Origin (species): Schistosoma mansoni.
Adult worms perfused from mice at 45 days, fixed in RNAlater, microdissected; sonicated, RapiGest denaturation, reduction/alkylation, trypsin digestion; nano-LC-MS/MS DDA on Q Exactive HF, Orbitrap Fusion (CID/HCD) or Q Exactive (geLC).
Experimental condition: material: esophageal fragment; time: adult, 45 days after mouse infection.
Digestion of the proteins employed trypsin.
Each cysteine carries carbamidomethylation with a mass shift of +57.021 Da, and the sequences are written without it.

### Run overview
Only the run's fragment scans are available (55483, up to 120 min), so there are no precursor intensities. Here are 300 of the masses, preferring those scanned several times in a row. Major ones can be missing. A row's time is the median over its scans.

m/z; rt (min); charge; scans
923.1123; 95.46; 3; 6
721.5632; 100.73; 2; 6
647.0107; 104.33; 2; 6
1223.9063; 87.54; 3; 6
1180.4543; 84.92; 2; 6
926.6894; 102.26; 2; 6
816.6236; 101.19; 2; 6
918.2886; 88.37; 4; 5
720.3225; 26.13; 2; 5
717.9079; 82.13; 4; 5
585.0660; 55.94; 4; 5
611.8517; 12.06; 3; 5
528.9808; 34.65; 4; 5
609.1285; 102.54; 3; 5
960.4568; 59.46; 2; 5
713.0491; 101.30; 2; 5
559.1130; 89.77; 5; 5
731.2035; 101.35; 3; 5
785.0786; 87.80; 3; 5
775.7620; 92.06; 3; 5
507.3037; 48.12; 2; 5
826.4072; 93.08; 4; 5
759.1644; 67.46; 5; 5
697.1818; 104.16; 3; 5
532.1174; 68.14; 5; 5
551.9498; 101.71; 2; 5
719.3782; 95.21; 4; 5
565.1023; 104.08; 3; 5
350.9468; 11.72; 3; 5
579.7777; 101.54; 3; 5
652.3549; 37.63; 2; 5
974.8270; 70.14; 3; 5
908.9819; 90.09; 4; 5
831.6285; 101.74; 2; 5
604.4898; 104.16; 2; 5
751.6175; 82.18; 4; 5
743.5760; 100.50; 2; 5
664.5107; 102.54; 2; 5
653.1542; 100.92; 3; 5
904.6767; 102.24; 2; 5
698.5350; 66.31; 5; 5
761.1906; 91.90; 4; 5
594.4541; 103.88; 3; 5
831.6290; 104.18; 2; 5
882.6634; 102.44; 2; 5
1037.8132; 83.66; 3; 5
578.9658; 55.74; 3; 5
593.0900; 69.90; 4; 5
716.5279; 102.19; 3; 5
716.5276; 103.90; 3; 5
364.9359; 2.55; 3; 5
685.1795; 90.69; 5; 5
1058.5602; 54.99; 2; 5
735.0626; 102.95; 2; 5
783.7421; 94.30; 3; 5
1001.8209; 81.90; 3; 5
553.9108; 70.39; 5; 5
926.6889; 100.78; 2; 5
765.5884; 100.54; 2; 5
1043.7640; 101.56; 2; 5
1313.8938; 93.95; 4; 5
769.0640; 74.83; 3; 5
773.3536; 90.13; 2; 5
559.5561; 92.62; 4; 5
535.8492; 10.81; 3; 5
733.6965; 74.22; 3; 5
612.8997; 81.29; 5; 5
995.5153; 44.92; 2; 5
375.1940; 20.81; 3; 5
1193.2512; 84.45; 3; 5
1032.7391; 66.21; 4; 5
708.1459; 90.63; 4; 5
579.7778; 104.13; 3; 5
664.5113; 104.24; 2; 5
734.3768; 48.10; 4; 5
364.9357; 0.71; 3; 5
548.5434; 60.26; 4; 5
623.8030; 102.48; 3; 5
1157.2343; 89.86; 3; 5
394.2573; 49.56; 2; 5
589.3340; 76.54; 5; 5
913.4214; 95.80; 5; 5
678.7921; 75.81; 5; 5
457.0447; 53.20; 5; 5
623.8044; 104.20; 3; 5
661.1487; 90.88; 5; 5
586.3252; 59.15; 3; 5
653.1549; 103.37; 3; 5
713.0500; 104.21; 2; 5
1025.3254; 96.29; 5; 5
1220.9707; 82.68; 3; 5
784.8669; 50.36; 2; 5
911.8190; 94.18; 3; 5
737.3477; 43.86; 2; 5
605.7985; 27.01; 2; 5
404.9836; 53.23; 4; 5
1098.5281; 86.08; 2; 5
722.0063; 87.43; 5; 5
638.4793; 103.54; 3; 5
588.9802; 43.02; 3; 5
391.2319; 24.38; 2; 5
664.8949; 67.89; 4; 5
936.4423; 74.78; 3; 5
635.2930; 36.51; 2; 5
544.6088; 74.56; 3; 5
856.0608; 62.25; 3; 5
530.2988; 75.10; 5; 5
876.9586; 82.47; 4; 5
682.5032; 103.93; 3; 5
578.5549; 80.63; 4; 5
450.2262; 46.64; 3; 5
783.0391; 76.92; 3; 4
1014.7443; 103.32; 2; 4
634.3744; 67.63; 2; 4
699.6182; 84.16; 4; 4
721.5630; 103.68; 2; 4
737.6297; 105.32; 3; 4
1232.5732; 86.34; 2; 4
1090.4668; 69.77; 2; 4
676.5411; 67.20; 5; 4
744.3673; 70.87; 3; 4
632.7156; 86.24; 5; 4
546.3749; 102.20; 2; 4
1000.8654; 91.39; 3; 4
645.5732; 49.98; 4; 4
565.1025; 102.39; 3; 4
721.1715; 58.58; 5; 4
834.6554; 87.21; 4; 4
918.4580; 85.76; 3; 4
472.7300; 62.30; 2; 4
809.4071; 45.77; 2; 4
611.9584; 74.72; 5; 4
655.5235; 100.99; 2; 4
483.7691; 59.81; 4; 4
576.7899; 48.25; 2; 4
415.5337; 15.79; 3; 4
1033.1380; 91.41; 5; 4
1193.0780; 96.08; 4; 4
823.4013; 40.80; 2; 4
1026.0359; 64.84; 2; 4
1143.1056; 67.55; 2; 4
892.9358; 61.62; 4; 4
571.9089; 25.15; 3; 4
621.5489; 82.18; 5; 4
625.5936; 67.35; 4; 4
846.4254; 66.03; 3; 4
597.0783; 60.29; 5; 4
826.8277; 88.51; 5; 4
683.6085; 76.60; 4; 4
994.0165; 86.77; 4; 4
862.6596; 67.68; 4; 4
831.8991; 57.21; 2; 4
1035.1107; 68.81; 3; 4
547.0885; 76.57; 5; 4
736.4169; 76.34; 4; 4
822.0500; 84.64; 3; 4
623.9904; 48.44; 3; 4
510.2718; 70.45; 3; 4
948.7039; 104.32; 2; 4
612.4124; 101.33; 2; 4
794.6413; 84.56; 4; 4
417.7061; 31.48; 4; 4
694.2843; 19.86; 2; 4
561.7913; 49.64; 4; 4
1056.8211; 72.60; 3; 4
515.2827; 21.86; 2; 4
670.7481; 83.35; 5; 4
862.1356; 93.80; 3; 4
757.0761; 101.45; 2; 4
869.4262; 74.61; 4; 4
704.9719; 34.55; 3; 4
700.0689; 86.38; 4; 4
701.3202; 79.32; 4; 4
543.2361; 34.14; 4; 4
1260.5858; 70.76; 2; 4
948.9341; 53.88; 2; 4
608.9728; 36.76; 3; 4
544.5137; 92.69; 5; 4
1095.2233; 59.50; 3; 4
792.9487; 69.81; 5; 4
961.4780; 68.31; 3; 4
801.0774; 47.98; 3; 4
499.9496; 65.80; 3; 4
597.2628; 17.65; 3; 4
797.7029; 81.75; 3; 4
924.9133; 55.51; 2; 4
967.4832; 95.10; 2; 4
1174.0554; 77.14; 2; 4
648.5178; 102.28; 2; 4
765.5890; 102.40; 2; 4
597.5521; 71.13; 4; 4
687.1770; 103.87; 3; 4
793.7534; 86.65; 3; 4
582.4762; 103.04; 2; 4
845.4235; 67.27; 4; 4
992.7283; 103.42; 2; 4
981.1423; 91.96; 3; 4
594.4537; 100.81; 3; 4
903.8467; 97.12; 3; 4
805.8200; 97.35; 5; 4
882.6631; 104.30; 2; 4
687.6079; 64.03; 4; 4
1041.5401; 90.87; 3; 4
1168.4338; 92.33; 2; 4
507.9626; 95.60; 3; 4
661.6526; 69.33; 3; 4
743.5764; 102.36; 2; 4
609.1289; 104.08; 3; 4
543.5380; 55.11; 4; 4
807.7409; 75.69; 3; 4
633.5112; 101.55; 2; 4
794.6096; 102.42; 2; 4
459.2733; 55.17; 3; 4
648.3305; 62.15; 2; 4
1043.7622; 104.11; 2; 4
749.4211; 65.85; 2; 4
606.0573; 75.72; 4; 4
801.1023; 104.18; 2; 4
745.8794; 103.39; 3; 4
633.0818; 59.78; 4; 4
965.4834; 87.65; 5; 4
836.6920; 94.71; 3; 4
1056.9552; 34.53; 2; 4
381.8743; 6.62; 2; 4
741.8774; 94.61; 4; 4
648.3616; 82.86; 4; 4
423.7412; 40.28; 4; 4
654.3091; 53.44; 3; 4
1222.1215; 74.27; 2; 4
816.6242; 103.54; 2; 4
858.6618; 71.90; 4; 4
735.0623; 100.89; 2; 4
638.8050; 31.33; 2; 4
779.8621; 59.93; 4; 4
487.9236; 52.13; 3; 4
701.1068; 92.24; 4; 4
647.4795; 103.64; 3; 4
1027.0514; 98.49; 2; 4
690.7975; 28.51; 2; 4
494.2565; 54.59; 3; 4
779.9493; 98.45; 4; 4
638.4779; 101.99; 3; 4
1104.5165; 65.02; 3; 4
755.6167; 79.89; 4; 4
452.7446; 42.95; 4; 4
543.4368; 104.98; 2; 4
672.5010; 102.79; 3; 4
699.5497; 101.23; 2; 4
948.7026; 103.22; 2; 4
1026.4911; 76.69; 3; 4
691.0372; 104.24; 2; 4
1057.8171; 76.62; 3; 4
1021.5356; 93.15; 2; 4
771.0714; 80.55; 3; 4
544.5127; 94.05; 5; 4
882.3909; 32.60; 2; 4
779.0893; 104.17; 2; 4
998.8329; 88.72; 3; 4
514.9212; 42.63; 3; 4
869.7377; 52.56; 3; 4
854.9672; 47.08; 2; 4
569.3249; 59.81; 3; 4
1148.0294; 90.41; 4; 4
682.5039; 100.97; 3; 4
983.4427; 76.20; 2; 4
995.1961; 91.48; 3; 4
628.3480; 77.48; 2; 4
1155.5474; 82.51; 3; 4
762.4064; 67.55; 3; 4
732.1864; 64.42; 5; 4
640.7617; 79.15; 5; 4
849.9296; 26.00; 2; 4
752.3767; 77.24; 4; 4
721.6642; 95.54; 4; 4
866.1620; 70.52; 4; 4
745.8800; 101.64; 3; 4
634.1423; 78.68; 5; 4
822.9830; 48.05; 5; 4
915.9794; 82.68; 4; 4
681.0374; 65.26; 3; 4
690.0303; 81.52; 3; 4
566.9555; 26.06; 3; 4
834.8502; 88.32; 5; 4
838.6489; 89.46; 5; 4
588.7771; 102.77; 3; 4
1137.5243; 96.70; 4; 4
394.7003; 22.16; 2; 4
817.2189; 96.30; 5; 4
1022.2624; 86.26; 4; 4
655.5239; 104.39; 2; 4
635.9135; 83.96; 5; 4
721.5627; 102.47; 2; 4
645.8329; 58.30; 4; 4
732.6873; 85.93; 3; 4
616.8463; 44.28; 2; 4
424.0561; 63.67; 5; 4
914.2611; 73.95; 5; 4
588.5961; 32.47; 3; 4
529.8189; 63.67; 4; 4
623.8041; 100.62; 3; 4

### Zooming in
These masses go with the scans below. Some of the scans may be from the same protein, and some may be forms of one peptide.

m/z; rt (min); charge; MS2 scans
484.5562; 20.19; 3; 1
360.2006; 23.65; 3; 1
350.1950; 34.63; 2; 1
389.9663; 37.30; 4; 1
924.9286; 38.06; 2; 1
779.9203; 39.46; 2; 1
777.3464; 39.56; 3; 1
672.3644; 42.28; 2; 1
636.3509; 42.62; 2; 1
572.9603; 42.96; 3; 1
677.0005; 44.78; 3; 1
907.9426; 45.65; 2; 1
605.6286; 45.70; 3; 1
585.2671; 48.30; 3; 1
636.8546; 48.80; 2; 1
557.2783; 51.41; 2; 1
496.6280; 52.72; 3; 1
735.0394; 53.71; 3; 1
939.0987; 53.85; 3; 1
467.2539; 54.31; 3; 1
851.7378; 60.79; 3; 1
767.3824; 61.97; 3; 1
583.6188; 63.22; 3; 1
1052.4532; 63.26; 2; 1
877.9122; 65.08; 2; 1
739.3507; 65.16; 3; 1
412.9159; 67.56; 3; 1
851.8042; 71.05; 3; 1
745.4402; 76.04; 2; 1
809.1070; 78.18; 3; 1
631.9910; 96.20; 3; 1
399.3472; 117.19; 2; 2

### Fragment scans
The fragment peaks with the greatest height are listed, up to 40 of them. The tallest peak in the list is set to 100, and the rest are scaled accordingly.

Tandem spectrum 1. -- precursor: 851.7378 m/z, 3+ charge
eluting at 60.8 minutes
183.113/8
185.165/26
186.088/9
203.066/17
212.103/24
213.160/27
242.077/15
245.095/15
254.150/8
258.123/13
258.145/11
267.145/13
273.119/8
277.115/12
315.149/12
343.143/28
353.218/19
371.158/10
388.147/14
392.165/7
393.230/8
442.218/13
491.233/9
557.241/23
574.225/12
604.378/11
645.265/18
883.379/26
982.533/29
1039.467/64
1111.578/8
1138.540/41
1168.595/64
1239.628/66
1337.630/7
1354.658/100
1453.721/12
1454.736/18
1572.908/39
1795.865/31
Rank 1: DSGQWAIPGGMVDAGENYTSTLKR
Chance of being right: 0.99
Source protein: Nudix hydrolase domain-containing protein (A0A3Q0KN44)
Labelled peaks: {"186.09": "int. GQ", "203.07": "b2", "212.10": "int. PGG", "242.08": "b3-18", "258.12": "int. WA", "273.12": "int. SGQ", "343.14": "int. PGGM", "353.22": "y6^2+", "388.15": "b4", "557.24": "int. PGGMVD", "574.23": "b5", "604.38": "y5", "645.27": "b6", "982.53": "y8", "1111.58": "y9", "1168.60": "y10", "1239.63": "y11", "1337.63": "y12-17", "1354.66": "y12", "1453.72": "y13", "1454.74": "y13 13C", "1795.87": "y17"}

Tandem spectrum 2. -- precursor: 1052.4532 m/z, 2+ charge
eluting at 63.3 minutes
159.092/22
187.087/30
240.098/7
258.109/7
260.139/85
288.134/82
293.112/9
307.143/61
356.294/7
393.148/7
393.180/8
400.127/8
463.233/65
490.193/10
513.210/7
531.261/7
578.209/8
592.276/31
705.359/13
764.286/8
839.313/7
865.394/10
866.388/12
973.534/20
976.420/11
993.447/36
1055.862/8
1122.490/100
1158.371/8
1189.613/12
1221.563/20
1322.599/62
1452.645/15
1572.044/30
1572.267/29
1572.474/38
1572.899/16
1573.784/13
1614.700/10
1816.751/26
Rank 1: TWSDYETVEQCLEGVCK
Chance of being right: 0.99
Source protein: Enhancer of rudimentary homolog (G4VJD9)
Labelled peaks: {"159.09": "imm. W", "240.10": "int. EQ-18", "258.11": "int. EQ", "260.14": "a2", "288.13": "b2", "293.11": "int. YE", "307.14": "y2", "463.23": "y4", "490.19": "b4", "592.28": "y5", "705.36": "y6", "764.29": "b6-18", "865.39": "y7", "976.42": "y8-17", "993.45": "y8", "1122.49": "y9", "1221.56": "y10", "1322.60": "y11", "1614.70": "y13"}

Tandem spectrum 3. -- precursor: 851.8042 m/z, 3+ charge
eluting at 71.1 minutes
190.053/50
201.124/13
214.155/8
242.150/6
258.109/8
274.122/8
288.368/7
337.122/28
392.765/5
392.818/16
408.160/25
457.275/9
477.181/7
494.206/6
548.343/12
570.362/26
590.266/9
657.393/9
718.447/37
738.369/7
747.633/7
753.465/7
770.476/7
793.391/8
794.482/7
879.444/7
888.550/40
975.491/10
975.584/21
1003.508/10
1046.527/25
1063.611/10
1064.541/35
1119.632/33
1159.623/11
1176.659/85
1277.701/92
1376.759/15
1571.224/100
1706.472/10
Rank 1: [+42.0106]-M[+15.9949]FASLKGLSAIVTGGSSGLGLATTKK
Chance of being right: 0.99
Source protein: 3-hydroxyacyl-CoA dehydrogenase type-2 (G4VHQ2)
Labelled peaks: {"190.05": "b1", "201.12": "int. SL", "242.15": "int. GLA", "337.12": "b2", "408.16": "b3", "477.18": "b4-18", "548.34": "y5", "590.27": "b5-18", "718.45": "y7", "793.39": "b7", "888.55": "y9", "975.49": "b9-18", "975.58": "y10", "1046.53": "b10-18", "1064.54": "b10", "1119.63": "y12", "1159.62": "b11-18", "1176.66": "y13", "1277.70": "y14", "1376.76": "y15"}

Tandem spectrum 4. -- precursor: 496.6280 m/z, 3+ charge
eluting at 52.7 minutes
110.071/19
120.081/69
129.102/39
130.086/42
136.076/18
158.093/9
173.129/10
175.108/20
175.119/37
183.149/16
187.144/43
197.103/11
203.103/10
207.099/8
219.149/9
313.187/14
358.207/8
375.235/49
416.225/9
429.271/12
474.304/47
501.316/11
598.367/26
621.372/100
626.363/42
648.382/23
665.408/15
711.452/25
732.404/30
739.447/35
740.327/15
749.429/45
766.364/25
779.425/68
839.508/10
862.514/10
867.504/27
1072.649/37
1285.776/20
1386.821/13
Rank 1: TTGRPILQFVSIR
Chance of being right: 0.99
Source protein: Nudix hydrolase domain-containing protein (A0A3Q0KN44)
Labelled peaks: {"120.08": "imm. F", "158.09": "y1-17", "175.11": "a2", "175.12": "y1", "203.10": "b2", "358.21": "y3-17", "375.24": "y3", "416.23": "b4", "474.30": "y4", "598.37": "a6", "621.37": "y5", "626.36": "b6", "648.38": "b12-18^2+", "711.45": "a7", "732.40": "y6-17", "739.45": "b7", "749.43": "y6", "839.51": "a8", "862.51": "y7", "867.50": "b8", "1072.65": "y9", "1285.78": "y11", "1386.82": "y12"}

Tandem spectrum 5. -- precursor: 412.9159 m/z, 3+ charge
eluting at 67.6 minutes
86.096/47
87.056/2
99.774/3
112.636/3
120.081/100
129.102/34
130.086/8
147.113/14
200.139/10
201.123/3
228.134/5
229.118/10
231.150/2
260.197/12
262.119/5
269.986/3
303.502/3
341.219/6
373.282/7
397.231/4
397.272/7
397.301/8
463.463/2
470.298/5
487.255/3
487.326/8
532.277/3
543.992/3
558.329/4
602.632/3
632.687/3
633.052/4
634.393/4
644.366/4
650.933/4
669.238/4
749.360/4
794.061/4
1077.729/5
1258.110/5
Rank 1: VKIDFFNLLK
Chance of being right: 0.95
Source protein: Transcriptional cofactor CA150 (A0A5K4F278)
Labelled peaks: {"86.10": "imm. L/I", "87.06": "imm. N", "120.08": "imm. F", "129.10": "y1-18", "130.09": "y1-17", "147.11": "y1", "200.14": "int. NL-28", "201.12": "int. ID-28", "228.13": "int. NL", "229.12": "int. ID", "260.20": "y2", "262.12": "int. FN", "341.22": "int. NLL", "373.28": "y3", "470.30": "y4-17", "487.33": "y4", "634.39": "y5"}

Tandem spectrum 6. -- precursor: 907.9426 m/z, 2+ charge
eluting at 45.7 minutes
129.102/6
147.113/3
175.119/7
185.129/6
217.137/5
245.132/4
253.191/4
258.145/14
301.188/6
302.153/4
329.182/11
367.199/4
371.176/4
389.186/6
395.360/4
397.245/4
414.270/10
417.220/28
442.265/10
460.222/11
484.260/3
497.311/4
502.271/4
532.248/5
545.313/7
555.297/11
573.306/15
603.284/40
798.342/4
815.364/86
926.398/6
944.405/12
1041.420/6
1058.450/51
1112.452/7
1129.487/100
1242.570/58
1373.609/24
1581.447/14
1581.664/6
Rank 1: LASGLMIANEPDADNQR
Chance of being right: 0.99
Source protein: 3-hydroxyacyl-CoA dehydrogenase type-2 (G4VHQ2)
Labelled peaks: {"175.12": "y1", "185.13": "b2", "217.14": "int. LM-28", "245.13": "int. LM", "258.15": "int. SGL", "301.19": "a4", "302.15": "int. GLM", "329.18": "b4", "389.19": "int. SGLM", "414.27": "a5", "417.22": "y3", "442.27": "b5", "532.25": "y4", "545.31": "a6", "555.30": "b6-18", "573.31": "b6", "603.28": "y5", "798.34": "y7-17", "815.36": "y7", "926.40": "y8-18", "944.41": "y8", "1041.42": "y9-17", "1058.45": "y9", "1112.45": "y10-17", "1129.49": "y10", "1242.57": "y11", "1373.61": "y12"}

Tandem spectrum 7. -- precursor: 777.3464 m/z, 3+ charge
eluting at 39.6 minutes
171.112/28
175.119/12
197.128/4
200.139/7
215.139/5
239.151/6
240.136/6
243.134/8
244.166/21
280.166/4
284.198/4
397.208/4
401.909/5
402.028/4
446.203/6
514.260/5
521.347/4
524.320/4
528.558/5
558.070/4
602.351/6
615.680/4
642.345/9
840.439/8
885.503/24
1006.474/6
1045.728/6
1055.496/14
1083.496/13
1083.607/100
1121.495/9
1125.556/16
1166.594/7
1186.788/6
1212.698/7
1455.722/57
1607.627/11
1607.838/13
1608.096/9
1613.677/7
Rank 1: not identified

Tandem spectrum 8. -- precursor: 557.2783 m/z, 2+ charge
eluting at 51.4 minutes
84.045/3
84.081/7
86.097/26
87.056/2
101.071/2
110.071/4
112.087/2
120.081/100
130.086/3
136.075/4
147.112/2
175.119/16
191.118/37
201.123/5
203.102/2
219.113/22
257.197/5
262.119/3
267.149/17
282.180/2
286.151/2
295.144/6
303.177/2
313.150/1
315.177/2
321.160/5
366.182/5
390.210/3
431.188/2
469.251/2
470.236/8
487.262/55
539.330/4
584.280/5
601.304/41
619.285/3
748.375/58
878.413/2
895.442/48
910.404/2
Rank 1: AFFFNPSQR
Chance of being right: 0.99
Source protein: Transcriptional cofactor CA150 (A0A5K4F278)
Labelled peaks: {"84.05": "imm. Q-17", "87.06": "imm. N", "101.07": "imm. Q", "112.09": "imm. R-17", "120.08": "imm. F", "175.12": "y1", "191.12": "a2", "219.11": "b2", "262.12": "int. FN", "267.15": "int. FF-28", "286.15": "y2-17", "295.14": "int. FF", "303.18": "y2", "313.15": "int. PSQ", "366.18": "b3", "390.21": "y3", "469.25": "y4-18", "470.24": "y4-17", "487.26": "y4", "584.28": "y5-17", "601.30": "y5", "748.38": "y6", "878.41": "y7-17", "895.44": "y7"}

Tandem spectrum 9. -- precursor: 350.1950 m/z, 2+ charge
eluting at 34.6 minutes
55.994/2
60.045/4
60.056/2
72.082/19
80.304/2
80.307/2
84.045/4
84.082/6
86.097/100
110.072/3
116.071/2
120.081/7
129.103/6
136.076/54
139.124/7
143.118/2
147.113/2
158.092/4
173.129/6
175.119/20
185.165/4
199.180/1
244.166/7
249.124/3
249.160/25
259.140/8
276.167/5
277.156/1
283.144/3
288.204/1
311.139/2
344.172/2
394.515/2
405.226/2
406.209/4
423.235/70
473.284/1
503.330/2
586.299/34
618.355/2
Rank 1: no confident match

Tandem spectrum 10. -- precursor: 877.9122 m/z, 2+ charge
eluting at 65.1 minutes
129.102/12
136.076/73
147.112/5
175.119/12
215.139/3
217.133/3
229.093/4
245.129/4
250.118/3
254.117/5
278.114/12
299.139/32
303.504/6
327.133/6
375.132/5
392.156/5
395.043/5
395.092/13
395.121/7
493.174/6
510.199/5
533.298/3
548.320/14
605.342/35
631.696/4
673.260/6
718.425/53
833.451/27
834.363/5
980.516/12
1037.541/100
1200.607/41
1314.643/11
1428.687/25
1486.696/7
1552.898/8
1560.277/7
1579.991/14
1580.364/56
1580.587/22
Rank 1: YYNNYGFDLGPLYR
Chance of being right: 0.99
Source protein: Cytochrome c oxidase subunit 1 (cox1, Q9B8X8)
Labelled peaks: {"136.08": "imm. Y", "175.12": "y1", "229.09": "int. NN", "250.12": "int. YN-28", "278.11": "int. YN", "299.14": "a2", "327.13": "b2", "392.16": "int. YNN", "548.32": "y4", "605.34": "y5", "718.43": "y6", "833.45": "y7", "980.52": "y8", "1037.54": "y9", "1200.61": "y10", "1314.64": "y11", "1428.69": "y12"}

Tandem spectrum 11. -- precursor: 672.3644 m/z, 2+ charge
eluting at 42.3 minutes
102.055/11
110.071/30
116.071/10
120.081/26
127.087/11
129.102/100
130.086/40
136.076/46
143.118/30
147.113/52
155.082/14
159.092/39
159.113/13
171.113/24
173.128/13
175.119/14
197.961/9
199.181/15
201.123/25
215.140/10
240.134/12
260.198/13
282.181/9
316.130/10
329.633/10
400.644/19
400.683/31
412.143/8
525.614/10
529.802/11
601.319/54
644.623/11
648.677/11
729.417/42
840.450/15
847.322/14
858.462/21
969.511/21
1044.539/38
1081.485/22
Rank 1: LSVWEKPDELK
Chance of being right: 0.99
Source protein: Transcriptional cofactor CA150 (A0A5K4F278)
Labelled peaks: {"102.06": "imm. E", "129.10": "y1-18", "130.09": "y1-17", "147.11": "y1", "159.09": "imm. W", "173.13": "a2", "201.12": "b2", "260.20": "y2", "282.18": "b3-18", "601.32": "y5", "729.42": "y6", "858.46": "y7", "1044.54": "y8"}

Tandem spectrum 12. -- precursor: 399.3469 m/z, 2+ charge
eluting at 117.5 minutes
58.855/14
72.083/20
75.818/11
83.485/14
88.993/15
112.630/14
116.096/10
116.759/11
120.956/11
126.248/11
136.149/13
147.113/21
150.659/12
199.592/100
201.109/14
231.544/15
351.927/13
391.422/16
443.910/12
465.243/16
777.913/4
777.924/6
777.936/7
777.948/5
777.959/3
Rank 1: unassigned

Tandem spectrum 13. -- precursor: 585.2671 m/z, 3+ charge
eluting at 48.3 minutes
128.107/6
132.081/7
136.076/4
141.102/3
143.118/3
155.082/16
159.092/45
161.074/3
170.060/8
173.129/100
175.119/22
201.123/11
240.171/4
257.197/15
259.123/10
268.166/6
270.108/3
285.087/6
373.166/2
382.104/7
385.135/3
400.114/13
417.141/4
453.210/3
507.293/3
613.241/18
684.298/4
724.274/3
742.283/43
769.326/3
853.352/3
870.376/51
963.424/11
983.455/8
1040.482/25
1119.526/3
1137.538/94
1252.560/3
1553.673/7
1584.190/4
Rank 1: SLWDDPGIKECYDR
Chance of being right: 0.99
Source protein: Guanine nucleotide-binding protein subunit alpha (G4V734)
Labelled peaks: {"136.08": "imm. Y", "155.08": "int. PG", "159.09": "imm. W", "173.13": "a2", "175.12": "y1", "201.12": "b2", "268.17": "int. PGI", "270.11": "int. DPG", "385.14": "int. DDPG", "417.14": "int. WDD", "453.21": "y3", "613.24": "y4", "684.30": "y11^2+", "724.27": "y5-18", "742.28": "y5", "853.35": "y6-17", "870.38": "y6", "983.46": "y7", "1040.48": "y8", "1119.53": "y9-18", "1137.54": "y9", "1252.56": "y10", "1553.67": "y12"}

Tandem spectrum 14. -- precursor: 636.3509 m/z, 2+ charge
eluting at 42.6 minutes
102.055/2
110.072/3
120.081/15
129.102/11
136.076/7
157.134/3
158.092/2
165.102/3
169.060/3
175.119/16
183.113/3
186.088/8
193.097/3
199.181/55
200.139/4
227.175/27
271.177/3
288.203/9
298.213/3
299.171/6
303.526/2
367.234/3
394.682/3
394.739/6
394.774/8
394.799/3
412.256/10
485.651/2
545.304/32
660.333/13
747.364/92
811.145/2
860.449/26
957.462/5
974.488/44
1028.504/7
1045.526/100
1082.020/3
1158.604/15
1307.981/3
Rank 1: ILANISDQEIR
Chance of being right: 0.99
Source protein: DNA repair nuclease/redox regulator APEX1 (A0A3Q0KFT6)
Labelled peaks: {"102.06": "imm. E", "158.09": "y1-17", "175.12": "y1", "186.09": "int. AN", "199.18": "a2", "227.18": "b2", "271.18": "y2-17", "288.20": "y2", "298.21": "b3", "299.17": "int. LAN", "412.26": "b4", "545.30": "y4", "660.33": "y5", "747.36": "y6", "860.45": "y7", "957.46": "y8-17", "974.49": "y8", "1028.50": "y9-17", "1045.53": "y9", "1158.60": "y10"}

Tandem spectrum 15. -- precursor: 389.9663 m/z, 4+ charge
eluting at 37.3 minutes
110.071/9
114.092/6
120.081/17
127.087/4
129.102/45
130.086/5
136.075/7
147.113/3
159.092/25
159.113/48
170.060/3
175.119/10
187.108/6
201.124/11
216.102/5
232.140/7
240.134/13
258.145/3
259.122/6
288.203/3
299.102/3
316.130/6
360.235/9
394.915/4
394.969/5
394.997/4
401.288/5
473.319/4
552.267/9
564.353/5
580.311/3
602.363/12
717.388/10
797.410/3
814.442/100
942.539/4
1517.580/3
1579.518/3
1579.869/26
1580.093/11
Against scan 11, the neutral mass is about 213.12 Da heavier. Recurring here: that scan's b2. Shifted by that mass: scan 11's y1 to 360.24 (y3 here), y2 to 473.32 (y4 here), y5 to 814.44 (y7 here), y6 to 942.54 (y8 here).
Rank 1: LSVWEKPDELKGR
Chance of being right: 0.99
Source protein: Transcriptional cofactor CA150 (A0A5K4F278)
Labelled peaks: {"159.09": "imm. W", "159.11": "int. SV-28", "175.12": "y1", "187.11": "int. SV", "201.12": "b2", "232.14": "y2", "240.13": "int. EK-18", "258.15": "int. EK", "316.13": "int. WE", "360.24": "y3", "473.32": "y4", "602.36": "y5", "717.39": "y6", "797.41": "y7-17", "814.44": "y7", "942.54": "y8"}

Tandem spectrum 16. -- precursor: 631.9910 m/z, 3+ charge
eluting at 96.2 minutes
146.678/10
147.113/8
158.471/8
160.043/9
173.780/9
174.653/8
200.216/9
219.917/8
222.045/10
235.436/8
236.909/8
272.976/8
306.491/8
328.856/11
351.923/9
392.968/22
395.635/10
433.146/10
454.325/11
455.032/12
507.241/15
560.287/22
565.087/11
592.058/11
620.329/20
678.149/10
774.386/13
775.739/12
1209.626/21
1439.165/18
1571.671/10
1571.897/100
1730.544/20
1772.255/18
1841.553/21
Rank 1: no peptide assigned

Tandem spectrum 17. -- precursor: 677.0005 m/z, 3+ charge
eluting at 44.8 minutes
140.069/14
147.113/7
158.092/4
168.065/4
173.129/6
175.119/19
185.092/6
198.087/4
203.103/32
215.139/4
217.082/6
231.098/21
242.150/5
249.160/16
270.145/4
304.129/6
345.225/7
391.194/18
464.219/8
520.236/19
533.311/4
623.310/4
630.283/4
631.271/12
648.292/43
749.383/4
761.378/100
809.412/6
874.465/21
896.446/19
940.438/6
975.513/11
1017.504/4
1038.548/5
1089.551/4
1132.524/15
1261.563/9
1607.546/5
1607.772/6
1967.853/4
Rank 1: LYKQDEYNTLLQESER
Chance of being right: 0.99
Source protein: dynamin GTPase (G4V9Q0)
Labelled peaks: {"158.09": "y1-17", "175.12": "y1", "215.14": "int. TL", "217.08": "int. ES", "242.15": "int. LQ", "249.16": "a2", "391.19": "y3", "520.24": "y4", "533.31": "b4", "630.28": "y5-18", "631.27": "y5-17", "648.29": "y5", "761.38": "y6", "874.47": "y7", "940.44": "b7", "975.51": "y8", "1089.55": "y9"}

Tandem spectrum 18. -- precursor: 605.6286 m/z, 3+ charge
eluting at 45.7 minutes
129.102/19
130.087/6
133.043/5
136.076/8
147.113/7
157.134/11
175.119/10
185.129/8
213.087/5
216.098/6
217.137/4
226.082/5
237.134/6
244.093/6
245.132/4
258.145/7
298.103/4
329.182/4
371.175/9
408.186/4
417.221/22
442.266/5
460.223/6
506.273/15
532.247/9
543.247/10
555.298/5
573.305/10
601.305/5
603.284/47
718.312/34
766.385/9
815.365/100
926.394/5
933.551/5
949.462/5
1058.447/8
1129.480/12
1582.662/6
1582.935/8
The same neutral mass as scan 6, in a different charge state and at about the same time. Shared peaks include scan 6's b6, y1, y3, y4, y5, y7, y9 and y10.
Rank 1: LASGLMIANEPDADNQR
Chance of being right: 0.99
Source protein: 3-hydroxyacyl-CoA dehydrogenase type-2 (G4VHQ2)
Labelled peaks: {"157.13": "a2", "175.12": "y1", "185.13": "b2", "213.09": "int. PD", "216.10": "int. ASG", "217.14": "int. LM-28", "226.08": "int. NE-18", "244.09": "int. NE", "245.13": "int. LM", "258.15": "int. SGL", "329.18": "b4", "408.19": "y7^2+", "417.22": "y3", "442.27": "b5", "532.25": "y4", "555.30": "b6-18", "573.31": "b6", "603.28": "y5", "718.31": "y6", "815.37": "y7", "926.39": "y8-18", "1058.45": "y9", "1129.48": "y10"}

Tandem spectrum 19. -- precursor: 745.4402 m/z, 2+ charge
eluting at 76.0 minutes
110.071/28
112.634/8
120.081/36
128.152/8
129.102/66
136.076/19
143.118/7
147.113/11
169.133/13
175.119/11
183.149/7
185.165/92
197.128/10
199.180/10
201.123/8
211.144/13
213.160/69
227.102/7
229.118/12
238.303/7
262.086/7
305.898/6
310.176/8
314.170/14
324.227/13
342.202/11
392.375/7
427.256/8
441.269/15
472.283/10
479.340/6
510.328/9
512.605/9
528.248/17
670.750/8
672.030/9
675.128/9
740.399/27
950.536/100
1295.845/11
Rank 1: VLIDVPIIVSMYK
Chance of being right: 0.99
Source protein: Importin 9 (Imp9) (Ran-binding protein 9),putative (A0A3Q0KFP7)
Labelled peaks: {"129.10": "y1-18", "136.08": "imm. Y", "147.11": "y1", "169.13": "int. VP-28", "183.15": "int. PI-28", "185.17": "a2", "197.13": "int. VP", "201.12": "int. ID-28", "211.14": "int. PI", "213.16": "b2", "229.12": "int. ID", "310.18": "y2", "324.23": "int. PII", "342.20": "int. LID", "441.27": "b4", "510.33": "int. PIIVS", "528.25": "y4", "740.40": "y6", "950.54": "y8"}

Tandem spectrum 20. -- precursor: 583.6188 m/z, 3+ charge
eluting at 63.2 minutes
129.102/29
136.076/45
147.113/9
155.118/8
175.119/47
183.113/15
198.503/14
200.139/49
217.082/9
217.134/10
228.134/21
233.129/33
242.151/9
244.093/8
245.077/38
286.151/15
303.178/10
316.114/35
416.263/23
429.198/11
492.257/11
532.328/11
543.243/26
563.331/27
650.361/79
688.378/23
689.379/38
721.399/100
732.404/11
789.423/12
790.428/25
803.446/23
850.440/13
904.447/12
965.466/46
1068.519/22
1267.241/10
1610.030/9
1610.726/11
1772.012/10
Rank 1: NIDEALQDEASFLQR
Chance of being right: 0.99
Source protein: dynamin GTPase (G4V9Q0)
Labelled peaks: {"175.12": "y1", "200.14": "a2", "217.08": "int. DE-28", "228.13": "b2", "242.15": "int. LQ", "244.09": "int. QD", "245.08": "int. DE", "286.15": "y2-17", "303.18": "y2", "316.11": "int. DEA", "416.26": "y3", "429.20": "int. IDEA", "543.24": "b5", "563.33": "y4", "650.36": "y5", "721.40": "y6", "850.44": "y7", "965.47": "y8"}

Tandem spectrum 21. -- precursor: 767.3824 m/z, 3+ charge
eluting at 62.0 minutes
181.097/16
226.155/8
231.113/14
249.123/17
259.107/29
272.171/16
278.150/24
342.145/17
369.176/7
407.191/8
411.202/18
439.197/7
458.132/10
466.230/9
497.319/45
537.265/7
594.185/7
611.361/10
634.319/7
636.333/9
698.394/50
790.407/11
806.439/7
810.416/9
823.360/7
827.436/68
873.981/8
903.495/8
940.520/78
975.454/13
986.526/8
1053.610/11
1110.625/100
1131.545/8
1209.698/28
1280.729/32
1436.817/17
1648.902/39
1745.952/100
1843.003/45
Rank 1: not identified

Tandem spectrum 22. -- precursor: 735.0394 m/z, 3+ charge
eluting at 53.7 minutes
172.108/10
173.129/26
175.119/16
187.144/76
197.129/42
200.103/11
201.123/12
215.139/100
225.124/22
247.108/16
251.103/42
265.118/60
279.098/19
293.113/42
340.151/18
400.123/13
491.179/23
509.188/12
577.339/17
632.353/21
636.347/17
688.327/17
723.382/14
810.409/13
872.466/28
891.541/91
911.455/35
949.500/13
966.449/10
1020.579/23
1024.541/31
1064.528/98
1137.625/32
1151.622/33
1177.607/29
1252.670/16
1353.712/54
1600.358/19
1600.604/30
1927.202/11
Rank 1: EIDYETVTTMEPQHVVAIK
Chance of being right: 0.90
Source protein: Guanine nucleotide-binding protein subunit alpha (G4V734)
Labelled peaks: {"215.14": "a2", "225.12": "b2-18", "340.15": "b3-18", "509.19": "int. DYET", "632.35": "int. PQHVVA", "891.54": "y8", "1020.58": "y9", "1151.62": "y10", "1252.67": "y11", "1353.71": "y12"}
Apparently also in the isolation window: TLTNLEEHEILTSSGLYQR/3 at m/z 735.38, with y1 175.12, y5 636.35, y6 723.38, y7 810.41, y8 911.46, y9 1024.54, y10 1137.63

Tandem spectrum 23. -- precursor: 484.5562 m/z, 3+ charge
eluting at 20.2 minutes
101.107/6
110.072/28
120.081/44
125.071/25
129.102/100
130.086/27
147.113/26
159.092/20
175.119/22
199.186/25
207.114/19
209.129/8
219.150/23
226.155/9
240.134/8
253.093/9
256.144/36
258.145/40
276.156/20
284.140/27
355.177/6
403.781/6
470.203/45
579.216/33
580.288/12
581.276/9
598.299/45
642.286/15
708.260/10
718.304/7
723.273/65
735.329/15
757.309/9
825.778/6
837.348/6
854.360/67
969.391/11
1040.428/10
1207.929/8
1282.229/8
Rank 1: KPWADPDNHDEK
Chance of being right: 0.99
Source protein: Nudix hydrolase domain-containing protein (A0A3Q0KN44)
Labelled peaks: {"101.11": "a1", "110.07": "imm. H", "129.10": "y1-18", "130.09": "y1-17", "147.11": "y1", "159.09": "imm. W", "209.13": "b2-17", "226.16": "b2", "253.09": "int. HD", "256.14": "int. PW-28", "258.15": "y2-18", "276.16": "y2", "284.14": "int. PW", "355.18": "int. PWA", "470.20": "int. PWAD", "579.22": "int. PDNHD", "580.29": "b5-18", "581.28": "b5-17", "598.30": "b5", "642.29": "y5", "708.26": "int. PDNHDE", "757.31": "y6", "854.36": "y7", "969.39": "y8", "1040.43": "y9"}

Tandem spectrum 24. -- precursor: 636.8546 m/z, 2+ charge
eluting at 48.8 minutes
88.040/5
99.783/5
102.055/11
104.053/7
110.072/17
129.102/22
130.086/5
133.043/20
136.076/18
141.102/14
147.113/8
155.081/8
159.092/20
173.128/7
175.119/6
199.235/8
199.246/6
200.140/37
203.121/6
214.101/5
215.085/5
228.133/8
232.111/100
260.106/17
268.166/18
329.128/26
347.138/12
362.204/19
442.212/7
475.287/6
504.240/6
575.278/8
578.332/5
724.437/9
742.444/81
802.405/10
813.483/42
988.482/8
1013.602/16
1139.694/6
Rank 1: CVSIAPGLLNTK
Chance of being right: 0.99
Source protein: a variant or close relative of 3-hydroxyacyl-CoA dehydrogenase type-2 (G4VHQ2)
Labelled peaks: {"129.10": "y1-18", "130.09": "y1-17", "133.04": "a1", "147.11": "y1", "155.08": "int. PG", "200.14": "int. LN-28", "228.13": "int. LN", "232.11": "a2", "260.11": "b2", "268.17": "int. PGL", "329.13": "b3-18", "347.14": "b3", "362.20": "y3", "442.21": "b4-18", "475.29": "y4", "724.44": "y7-18", "742.44": "y7", "813.48": "y8", "1013.60": "y10"}
Apparently also in the isolation window: ATLWNIAENNK/2 at m/z 637.33, with y4 504.24, y5 575.28, y7 802.41, y8 988.48

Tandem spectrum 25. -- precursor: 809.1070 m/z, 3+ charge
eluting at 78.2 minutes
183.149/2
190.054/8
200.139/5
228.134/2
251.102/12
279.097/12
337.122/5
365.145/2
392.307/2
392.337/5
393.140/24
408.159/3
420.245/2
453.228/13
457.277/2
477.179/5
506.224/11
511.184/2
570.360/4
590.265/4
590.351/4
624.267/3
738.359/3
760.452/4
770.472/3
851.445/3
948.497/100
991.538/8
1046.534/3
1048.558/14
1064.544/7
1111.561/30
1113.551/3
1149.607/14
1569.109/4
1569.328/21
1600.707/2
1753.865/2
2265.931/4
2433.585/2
Compared with scan 3, this peptide measures about 128.09 Da lighter. The peaks in common include scan 3's b1, b2, b3 and b10. Shifted by that mass: that scan's y5 to 420.25 (y4 here), y7 to 590.35 (y6 here), y9 to 760.45 (y8 here), y12 to 991.54 (y11 here), y13 to 1048.56 (y12 here).
Rank 1: [+42.0106]-M[+15.9949]FASLKGLSAIVTGGSSGLGLATTK
Chance of being right: 0.90
Source protein: 3-hydroxyacyl-CoA dehydrogenase type-2 (G4VHQ2)
Labelled peaks: {"190.05": "b1", "228.13": "int. GLG", "337.12": "b2", "408.16": "b3", "420.25": "y4", "477.18": "b4-18", "590.27": "b5-18", "590.35": "y6", "760.45": "y8", "991.54": "y11", "1046.53": "b10-18", "1048.56": "y12", "1064.54": "b10", "1149.61": "y13"}
Apparently also in the isolation window: DYNLYPIAVDFMR/2 at m/z 808.89, with b2 279.10, b3 393.14, y3 453.23, b4 506.22, y6 738.36, y7 851.45, y8 948.50, y9 1111.56

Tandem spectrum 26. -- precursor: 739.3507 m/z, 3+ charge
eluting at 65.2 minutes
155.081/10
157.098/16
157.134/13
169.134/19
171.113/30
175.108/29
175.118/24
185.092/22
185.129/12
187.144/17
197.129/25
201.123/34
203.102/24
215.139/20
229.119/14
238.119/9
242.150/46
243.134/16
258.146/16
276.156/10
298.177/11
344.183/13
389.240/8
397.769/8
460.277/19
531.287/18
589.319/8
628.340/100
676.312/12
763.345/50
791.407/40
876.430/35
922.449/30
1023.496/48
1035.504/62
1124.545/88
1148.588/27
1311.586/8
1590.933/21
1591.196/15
Rank 1: TTLEENENHISDIMEALEK
Chance of being right: 0.90
Source protein: Transcriptional cofactor CA150 (A0A5K4F278)
Labelled peaks: {"175.11": "a2", "185.09": "b2-18", "203.10": "b2", "258.15": "y2-18", "276.16": "y2", "298.18": "b3-18", "344.18": "int. TLE", "389.24": "y3", "460.28": "y4", "589.32": "y5", "1035.50": "y9", "1148.59": "y10"}

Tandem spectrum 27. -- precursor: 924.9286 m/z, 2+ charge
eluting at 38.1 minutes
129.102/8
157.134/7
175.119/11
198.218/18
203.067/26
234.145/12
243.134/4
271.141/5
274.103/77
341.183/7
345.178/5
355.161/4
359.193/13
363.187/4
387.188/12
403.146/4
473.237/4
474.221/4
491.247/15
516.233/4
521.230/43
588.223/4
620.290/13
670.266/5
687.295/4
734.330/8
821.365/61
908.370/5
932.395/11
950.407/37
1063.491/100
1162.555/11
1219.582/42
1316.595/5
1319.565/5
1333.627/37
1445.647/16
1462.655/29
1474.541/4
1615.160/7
Rank 1: SDAIENGVLESNEQESK
Chance of being right: 0.99
Source protein: Transcriptional cofactor CA150 (A0A5K4F278)
Labelled peaks: {"129.10": "y1-18", "203.07": "b2", "234.15": "y2", "243.13": "int. IE", "271.14": "int. NGV", "274.10": "b3", "345.18": "y3-18", "359.19": "a4", "363.19": "y3", "387.19": "b4", "473.24": "y4-18", "474.22": "y4-17", "491.25": "y4", "516.23": "b5", "620.29": "y5", "670.27": "b7-17", "687.30": "b7", "734.33": "y6", "821.37": "y7", "932.40": "y8-18", "950.41": "y8", "1063.49": "y9", "1162.56": "y10", "1219.58": "y11", "1316.60": "y12-17", "1333.63": "y12", "1445.65": "y13-17", "1462.66": "y13"}

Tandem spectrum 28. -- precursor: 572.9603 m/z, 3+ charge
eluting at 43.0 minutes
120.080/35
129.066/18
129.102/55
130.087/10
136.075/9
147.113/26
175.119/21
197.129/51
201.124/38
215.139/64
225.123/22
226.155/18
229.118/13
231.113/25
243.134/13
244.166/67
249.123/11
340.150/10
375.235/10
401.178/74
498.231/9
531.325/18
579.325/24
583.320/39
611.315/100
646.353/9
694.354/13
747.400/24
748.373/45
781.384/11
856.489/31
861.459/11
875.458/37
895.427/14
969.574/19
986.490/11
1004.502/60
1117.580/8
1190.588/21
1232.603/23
Rank 1: EIEIDIEQTDKVER
Chance of being right: 0.99
Source protein: Ubiquitin-like protein NEDD8 (G4VBV9)
Labelled peaks: {"175.12": "y1", "215.14": "a2", "225.12": "b2-18", "243.13": "b2", "531.33": "y4", "646.35": "y5", "747.40": "y6", "875.46": "y7", "986.49": "y8-18", "1004.50": "y8", "1117.58": "y9", "1232.60": "y10"}
Apparently also in the isolation window: REDPIHLSNQIGLPK/3 at m/z 572.99, with y1 147.11, y2 244.17, b3 401.18, b4 498.23, b5 611.32, b6 748.37, y8 856.49, b7 861.46, y9 969.57, b10 1190.59

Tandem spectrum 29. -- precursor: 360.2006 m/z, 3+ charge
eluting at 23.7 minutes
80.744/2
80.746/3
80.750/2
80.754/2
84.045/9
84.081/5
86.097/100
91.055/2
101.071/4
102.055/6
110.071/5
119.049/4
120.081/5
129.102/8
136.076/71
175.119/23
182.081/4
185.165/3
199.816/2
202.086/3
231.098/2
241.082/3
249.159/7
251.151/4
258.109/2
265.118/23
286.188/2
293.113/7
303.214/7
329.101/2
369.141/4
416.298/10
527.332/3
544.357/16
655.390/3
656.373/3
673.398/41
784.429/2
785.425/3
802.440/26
Rank 1: IYEEQLKR
Chance of being right: 0.99
Source protein: Enhancer of rudimentary homolog (G4VJD9)
Labelled peaks: {"84.05": "imm. E-18", "84.08": "imm. K-17", "86.10": "imm. L/I", "101.07": "imm. Q", "102.06": "imm. E", "136.08": "imm. Y", "175.12": "y1", "249.16": "a2", "258.11": "int. EQ", "265.12": "int. YE-28", "286.19": "y2-17", "293.11": "int. YE", "303.21": "y2", "416.30": "y3", "527.33": "y4-17", "544.36": "y4", "655.39": "y5-18", "656.37": "y5-17", "673.40": "y5", "784.43": "y6-18", "802.44": "y6"}

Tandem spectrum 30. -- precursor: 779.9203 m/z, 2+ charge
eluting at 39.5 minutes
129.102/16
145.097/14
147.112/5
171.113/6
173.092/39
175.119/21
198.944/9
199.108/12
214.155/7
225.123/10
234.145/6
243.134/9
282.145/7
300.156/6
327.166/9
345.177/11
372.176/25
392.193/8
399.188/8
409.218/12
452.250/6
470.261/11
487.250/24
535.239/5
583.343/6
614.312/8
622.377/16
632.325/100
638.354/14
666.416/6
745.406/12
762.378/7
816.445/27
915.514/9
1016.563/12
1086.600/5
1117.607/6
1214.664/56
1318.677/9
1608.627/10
Rank 1: TAATPTTVAIPTAESK
Chance of being right: 0.99
Source protein: Transcriptional cofactor CA150 (A0A5K4F278)
Labelled peaks: {"129.10": "y1-18", "145.10": "a2", "147.11": "y1", "171.11": "int. VA", "173.09": "b2", "199.11": "int. TP", "234.15": "y2", "282.15": "int. TPT-18", "300.16": "int. TPT", "327.17": "b4-18", "345.18": "b4", "399.19": "int. PTAE", "470.26": "int. PTTVA", "583.34": "int. PTTVAI", "614.31": "y6-18", "632.33": "y6", "745.41": "y7", "816.45": "y8", "915.51": "y9", "1016.56": "y10", "1117.61": "y11", "1214.66": "y12"}

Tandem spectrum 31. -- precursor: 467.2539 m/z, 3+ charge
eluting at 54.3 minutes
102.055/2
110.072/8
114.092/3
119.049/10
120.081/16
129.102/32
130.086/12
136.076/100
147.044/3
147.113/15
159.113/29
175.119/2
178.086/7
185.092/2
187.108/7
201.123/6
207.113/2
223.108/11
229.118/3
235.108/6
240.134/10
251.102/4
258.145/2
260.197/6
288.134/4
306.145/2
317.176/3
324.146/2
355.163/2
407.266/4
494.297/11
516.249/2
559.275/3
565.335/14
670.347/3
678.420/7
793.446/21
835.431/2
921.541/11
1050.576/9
Rank 1: YSVEKDIASFIK
Chance of being right: 0.99
Source protein: Dynein light chain (c8319_g1_i1, A0A146MG81)
Labelled peaks: {"102.06": "imm. E", "120.08": "imm. F", "129.10": "y1-18", "130.09": "y1-17", "136.08": "imm. Y", "147.11": "y1", "159.11": "int. SV-28", "187.11": "int. SV", "201.12": "int. VE-28", "207.11": "int. SF-28", "223.11": "a2", "229.12": "int. VE", "235.11": "int. SF", "240.13": "int. EK-18", "251.10": "b2", "258.15": "int. EK", "260.20": "y2", "288.13": "int. ASF-18", "306.15": "int. ASF", "407.27": "y3", "494.30": "y4", "565.34": "y5", "678.42": "y6", "793.45": "y7", "921.54": "y8", "1050.58": "y9"}

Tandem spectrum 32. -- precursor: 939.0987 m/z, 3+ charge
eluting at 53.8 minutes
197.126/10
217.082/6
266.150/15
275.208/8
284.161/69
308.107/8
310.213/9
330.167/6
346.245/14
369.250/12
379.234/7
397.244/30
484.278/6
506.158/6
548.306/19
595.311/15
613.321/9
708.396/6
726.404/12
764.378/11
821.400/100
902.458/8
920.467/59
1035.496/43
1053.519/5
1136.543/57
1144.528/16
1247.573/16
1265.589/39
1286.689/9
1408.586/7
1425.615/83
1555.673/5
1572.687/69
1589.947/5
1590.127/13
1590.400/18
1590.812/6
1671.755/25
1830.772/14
Rank 1: SPVLSELGSNCVFCETDVGSESDAKK
Chance of being right: 0.99
Source protein: 3-hydroxyacyl-CoA dehydrogenase type-2 (G4VHQ2)
Labelled peaks: {"217.08": "int. SE", "266.15": "b3-18", "275.21": "y2", "284.16": "b3", "308.11": "int. FC", "310.21": "int. PVL", "330.17": "int. LSE", "346.25": "y3", "369.25": "a4", "379.23": "b4-18", "397.24": "b4", "484.28": "b5", "506.16": "int. CETD", "548.31": "y5", "595.31": "b6-18", "613.32": "b6", "708.40": "b7-18", "726.40": "b7", "764.38": "y7", "821.40": "y8", "902.46": "y9-18", "920.47": "y9", "1035.50": "y10", "1136.54": "y11", "1144.53": "b11", "1247.57": "y12-18", "1265.59": "y12", "1408.59": "y13-17", "1425.62": "y13", "1555.67": "y14-17", "1572.69": "y14", "1671.76": "y15"}

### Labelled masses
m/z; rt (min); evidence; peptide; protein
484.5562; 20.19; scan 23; KPWADPDNHDEK; Nudix hydrolase domain-containing protein (A0A3Q0KN44)
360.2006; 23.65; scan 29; IYEEQLKR; Enhancer of rudimentary homolog (G4VJD9)
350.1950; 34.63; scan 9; not assigned; -
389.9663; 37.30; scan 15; LSVWEKPDELKGR; Transcriptional cofactor CA150 (A0A5K4F278)
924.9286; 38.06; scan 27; SDAIENGVLESNEQESK; Transcriptional cofactor CA150 (A0A5K4F278)
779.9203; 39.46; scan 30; TAATPTTVAIPTAESK; Transcriptional cofactor CA150 (A0A5K4F278)
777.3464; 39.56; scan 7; not assigned; -
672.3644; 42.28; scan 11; LSVWEKPDELK; Transcriptional cofactor CA150 (A0A5K4F278)
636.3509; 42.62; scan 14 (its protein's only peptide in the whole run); ILANISDQEIR; DNA repair nuclease/redox regulator APEX1 (A0A3Q0KFT6) (rests on one peptide)
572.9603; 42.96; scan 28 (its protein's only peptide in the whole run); EIEIDIEQTDKVER; Ubiquitin-like protein NEDD8 (G4VBV9) (rests on one peptide)
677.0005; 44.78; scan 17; LYKQDEYNTLLQESER; dynamin GTPase (G4V9Q0)
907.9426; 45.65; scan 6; LASGLMIANEPDADNQR; 3-hydroxyacyl-CoA dehydrogenase type-2 (G4VHQ2)
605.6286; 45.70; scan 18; LASGLMIANEPDADNQR; 3-hydroxyacyl-CoA dehydrogenase type-2 (G4VHQ2)
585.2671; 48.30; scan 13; SLWDDPGIKECYDR; Guanine nucleotide-binding protein subunit alpha (G4V734)
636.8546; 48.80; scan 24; CVSIAPGLLNTK; a variant or close relative of 3-hydroxyacyl-CoA dehydrogenase type-2 (G4VHQ2)
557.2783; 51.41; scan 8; AFFFNPSQR; Transcriptional cofactor CA150 (A0A5K4F278)
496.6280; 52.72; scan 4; TTGRPILQFVSIR; Nudix hydrolase domain-containing protein (A0A3Q0KN44)
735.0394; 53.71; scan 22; EIDYETVTTMEPQHVVAIK; Guanine nucleotide-binding protein subunit alpha (G4V734)
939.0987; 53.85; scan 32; SPVLSELGSNCVFCETDVGSESDAKK; 3-hydroxyacyl-CoA dehydrogenase type-2 (G4VHQ2)
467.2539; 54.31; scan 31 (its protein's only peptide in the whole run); YSVEKDIASFIK; Dynein light chain (A0A146MG81) (rests on one peptide)
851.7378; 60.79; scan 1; DSGQWAIPGGMVDAGENYTSTLKR; Nudix hydrolase domain-containing protein (A0A3Q0KN44)
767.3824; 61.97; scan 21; not assigned; -
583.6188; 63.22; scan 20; NIDEALQDEASFLQR; dynamin GTPase (G4V9Q0)
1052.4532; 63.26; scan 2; TWSDYETVEQCLEGVCK; Enhancer of rudimentary homolog (G4VJD9)
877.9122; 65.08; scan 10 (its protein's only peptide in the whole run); YYNNYGFDLGPLYR; cox1 (rests on one peptide)
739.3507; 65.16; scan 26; TTLEENENHISDIMEALEK; Transcriptional cofactor CA150 (A0A5K4F278)
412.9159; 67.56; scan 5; VKIDFFNLLK; Transcriptional cofactor CA150 (A0A5K4F278)
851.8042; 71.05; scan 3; [+42.0106]-M[+15.9949]FASLKGLSAIVTGGSSGLGLATTKK; 3-hydroxyacyl-CoA dehydrogenase type-2 (G4VHQ2)
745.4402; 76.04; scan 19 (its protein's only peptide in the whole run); VLIDVPIIVSMYK; Importin 9 (Imp9) (Ran-binding protein 9),putative (A0A3Q0KFP7) (rests on one peptide)
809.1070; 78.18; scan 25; [+42.0106]-M[+15.9949]FASLKGLSAIVTGGSSGLGLATTK; 3-hydroxyacyl-CoA dehydrogenase type-2 (G4VHQ2)
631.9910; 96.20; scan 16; not assigned; -
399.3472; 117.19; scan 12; not assigned; -

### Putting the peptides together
- Scans 1, 4 and 23: 3 peptides of Nudix hydrolase domain-containing protein (A0A3Q0KN44). These scans cover residues 88-99, 173-185 and 188-211 of its 320 residues.
- Scans 2 and 29: 2 peptides of Enhancer of rudimentary homolog (G4VJD9). These scans cover residues 19-43 of its 102 residues.
- Scans 3, 6, 18, 24, 25 and 32: 5 peptides of 3-hydroxyacyl-CoA dehydrogenase type-2 (G4VHQ2) or of its close relatives.
- Scans 5, 8, 11, 15, 26, 27 and 30: 7 peptides of Transcriptional cofactor CA150 (A0A5K4F278). These scans cover residues 670-685, 704-720, 754-775, 1017-1026 and 1262-1280 of its 1324 residues.
- Scans 13 and 22: 2 peptides of Guanine nucleotide-binding protein subunit alpha (G4V734). These scans cover residues 109-141 of its 353 residues.
- Scans 17 and 20: 2 peptides of dynamin GTPase (G4V9Q0). These scans cover residues 255-269 and 643-658 of its 689 residues.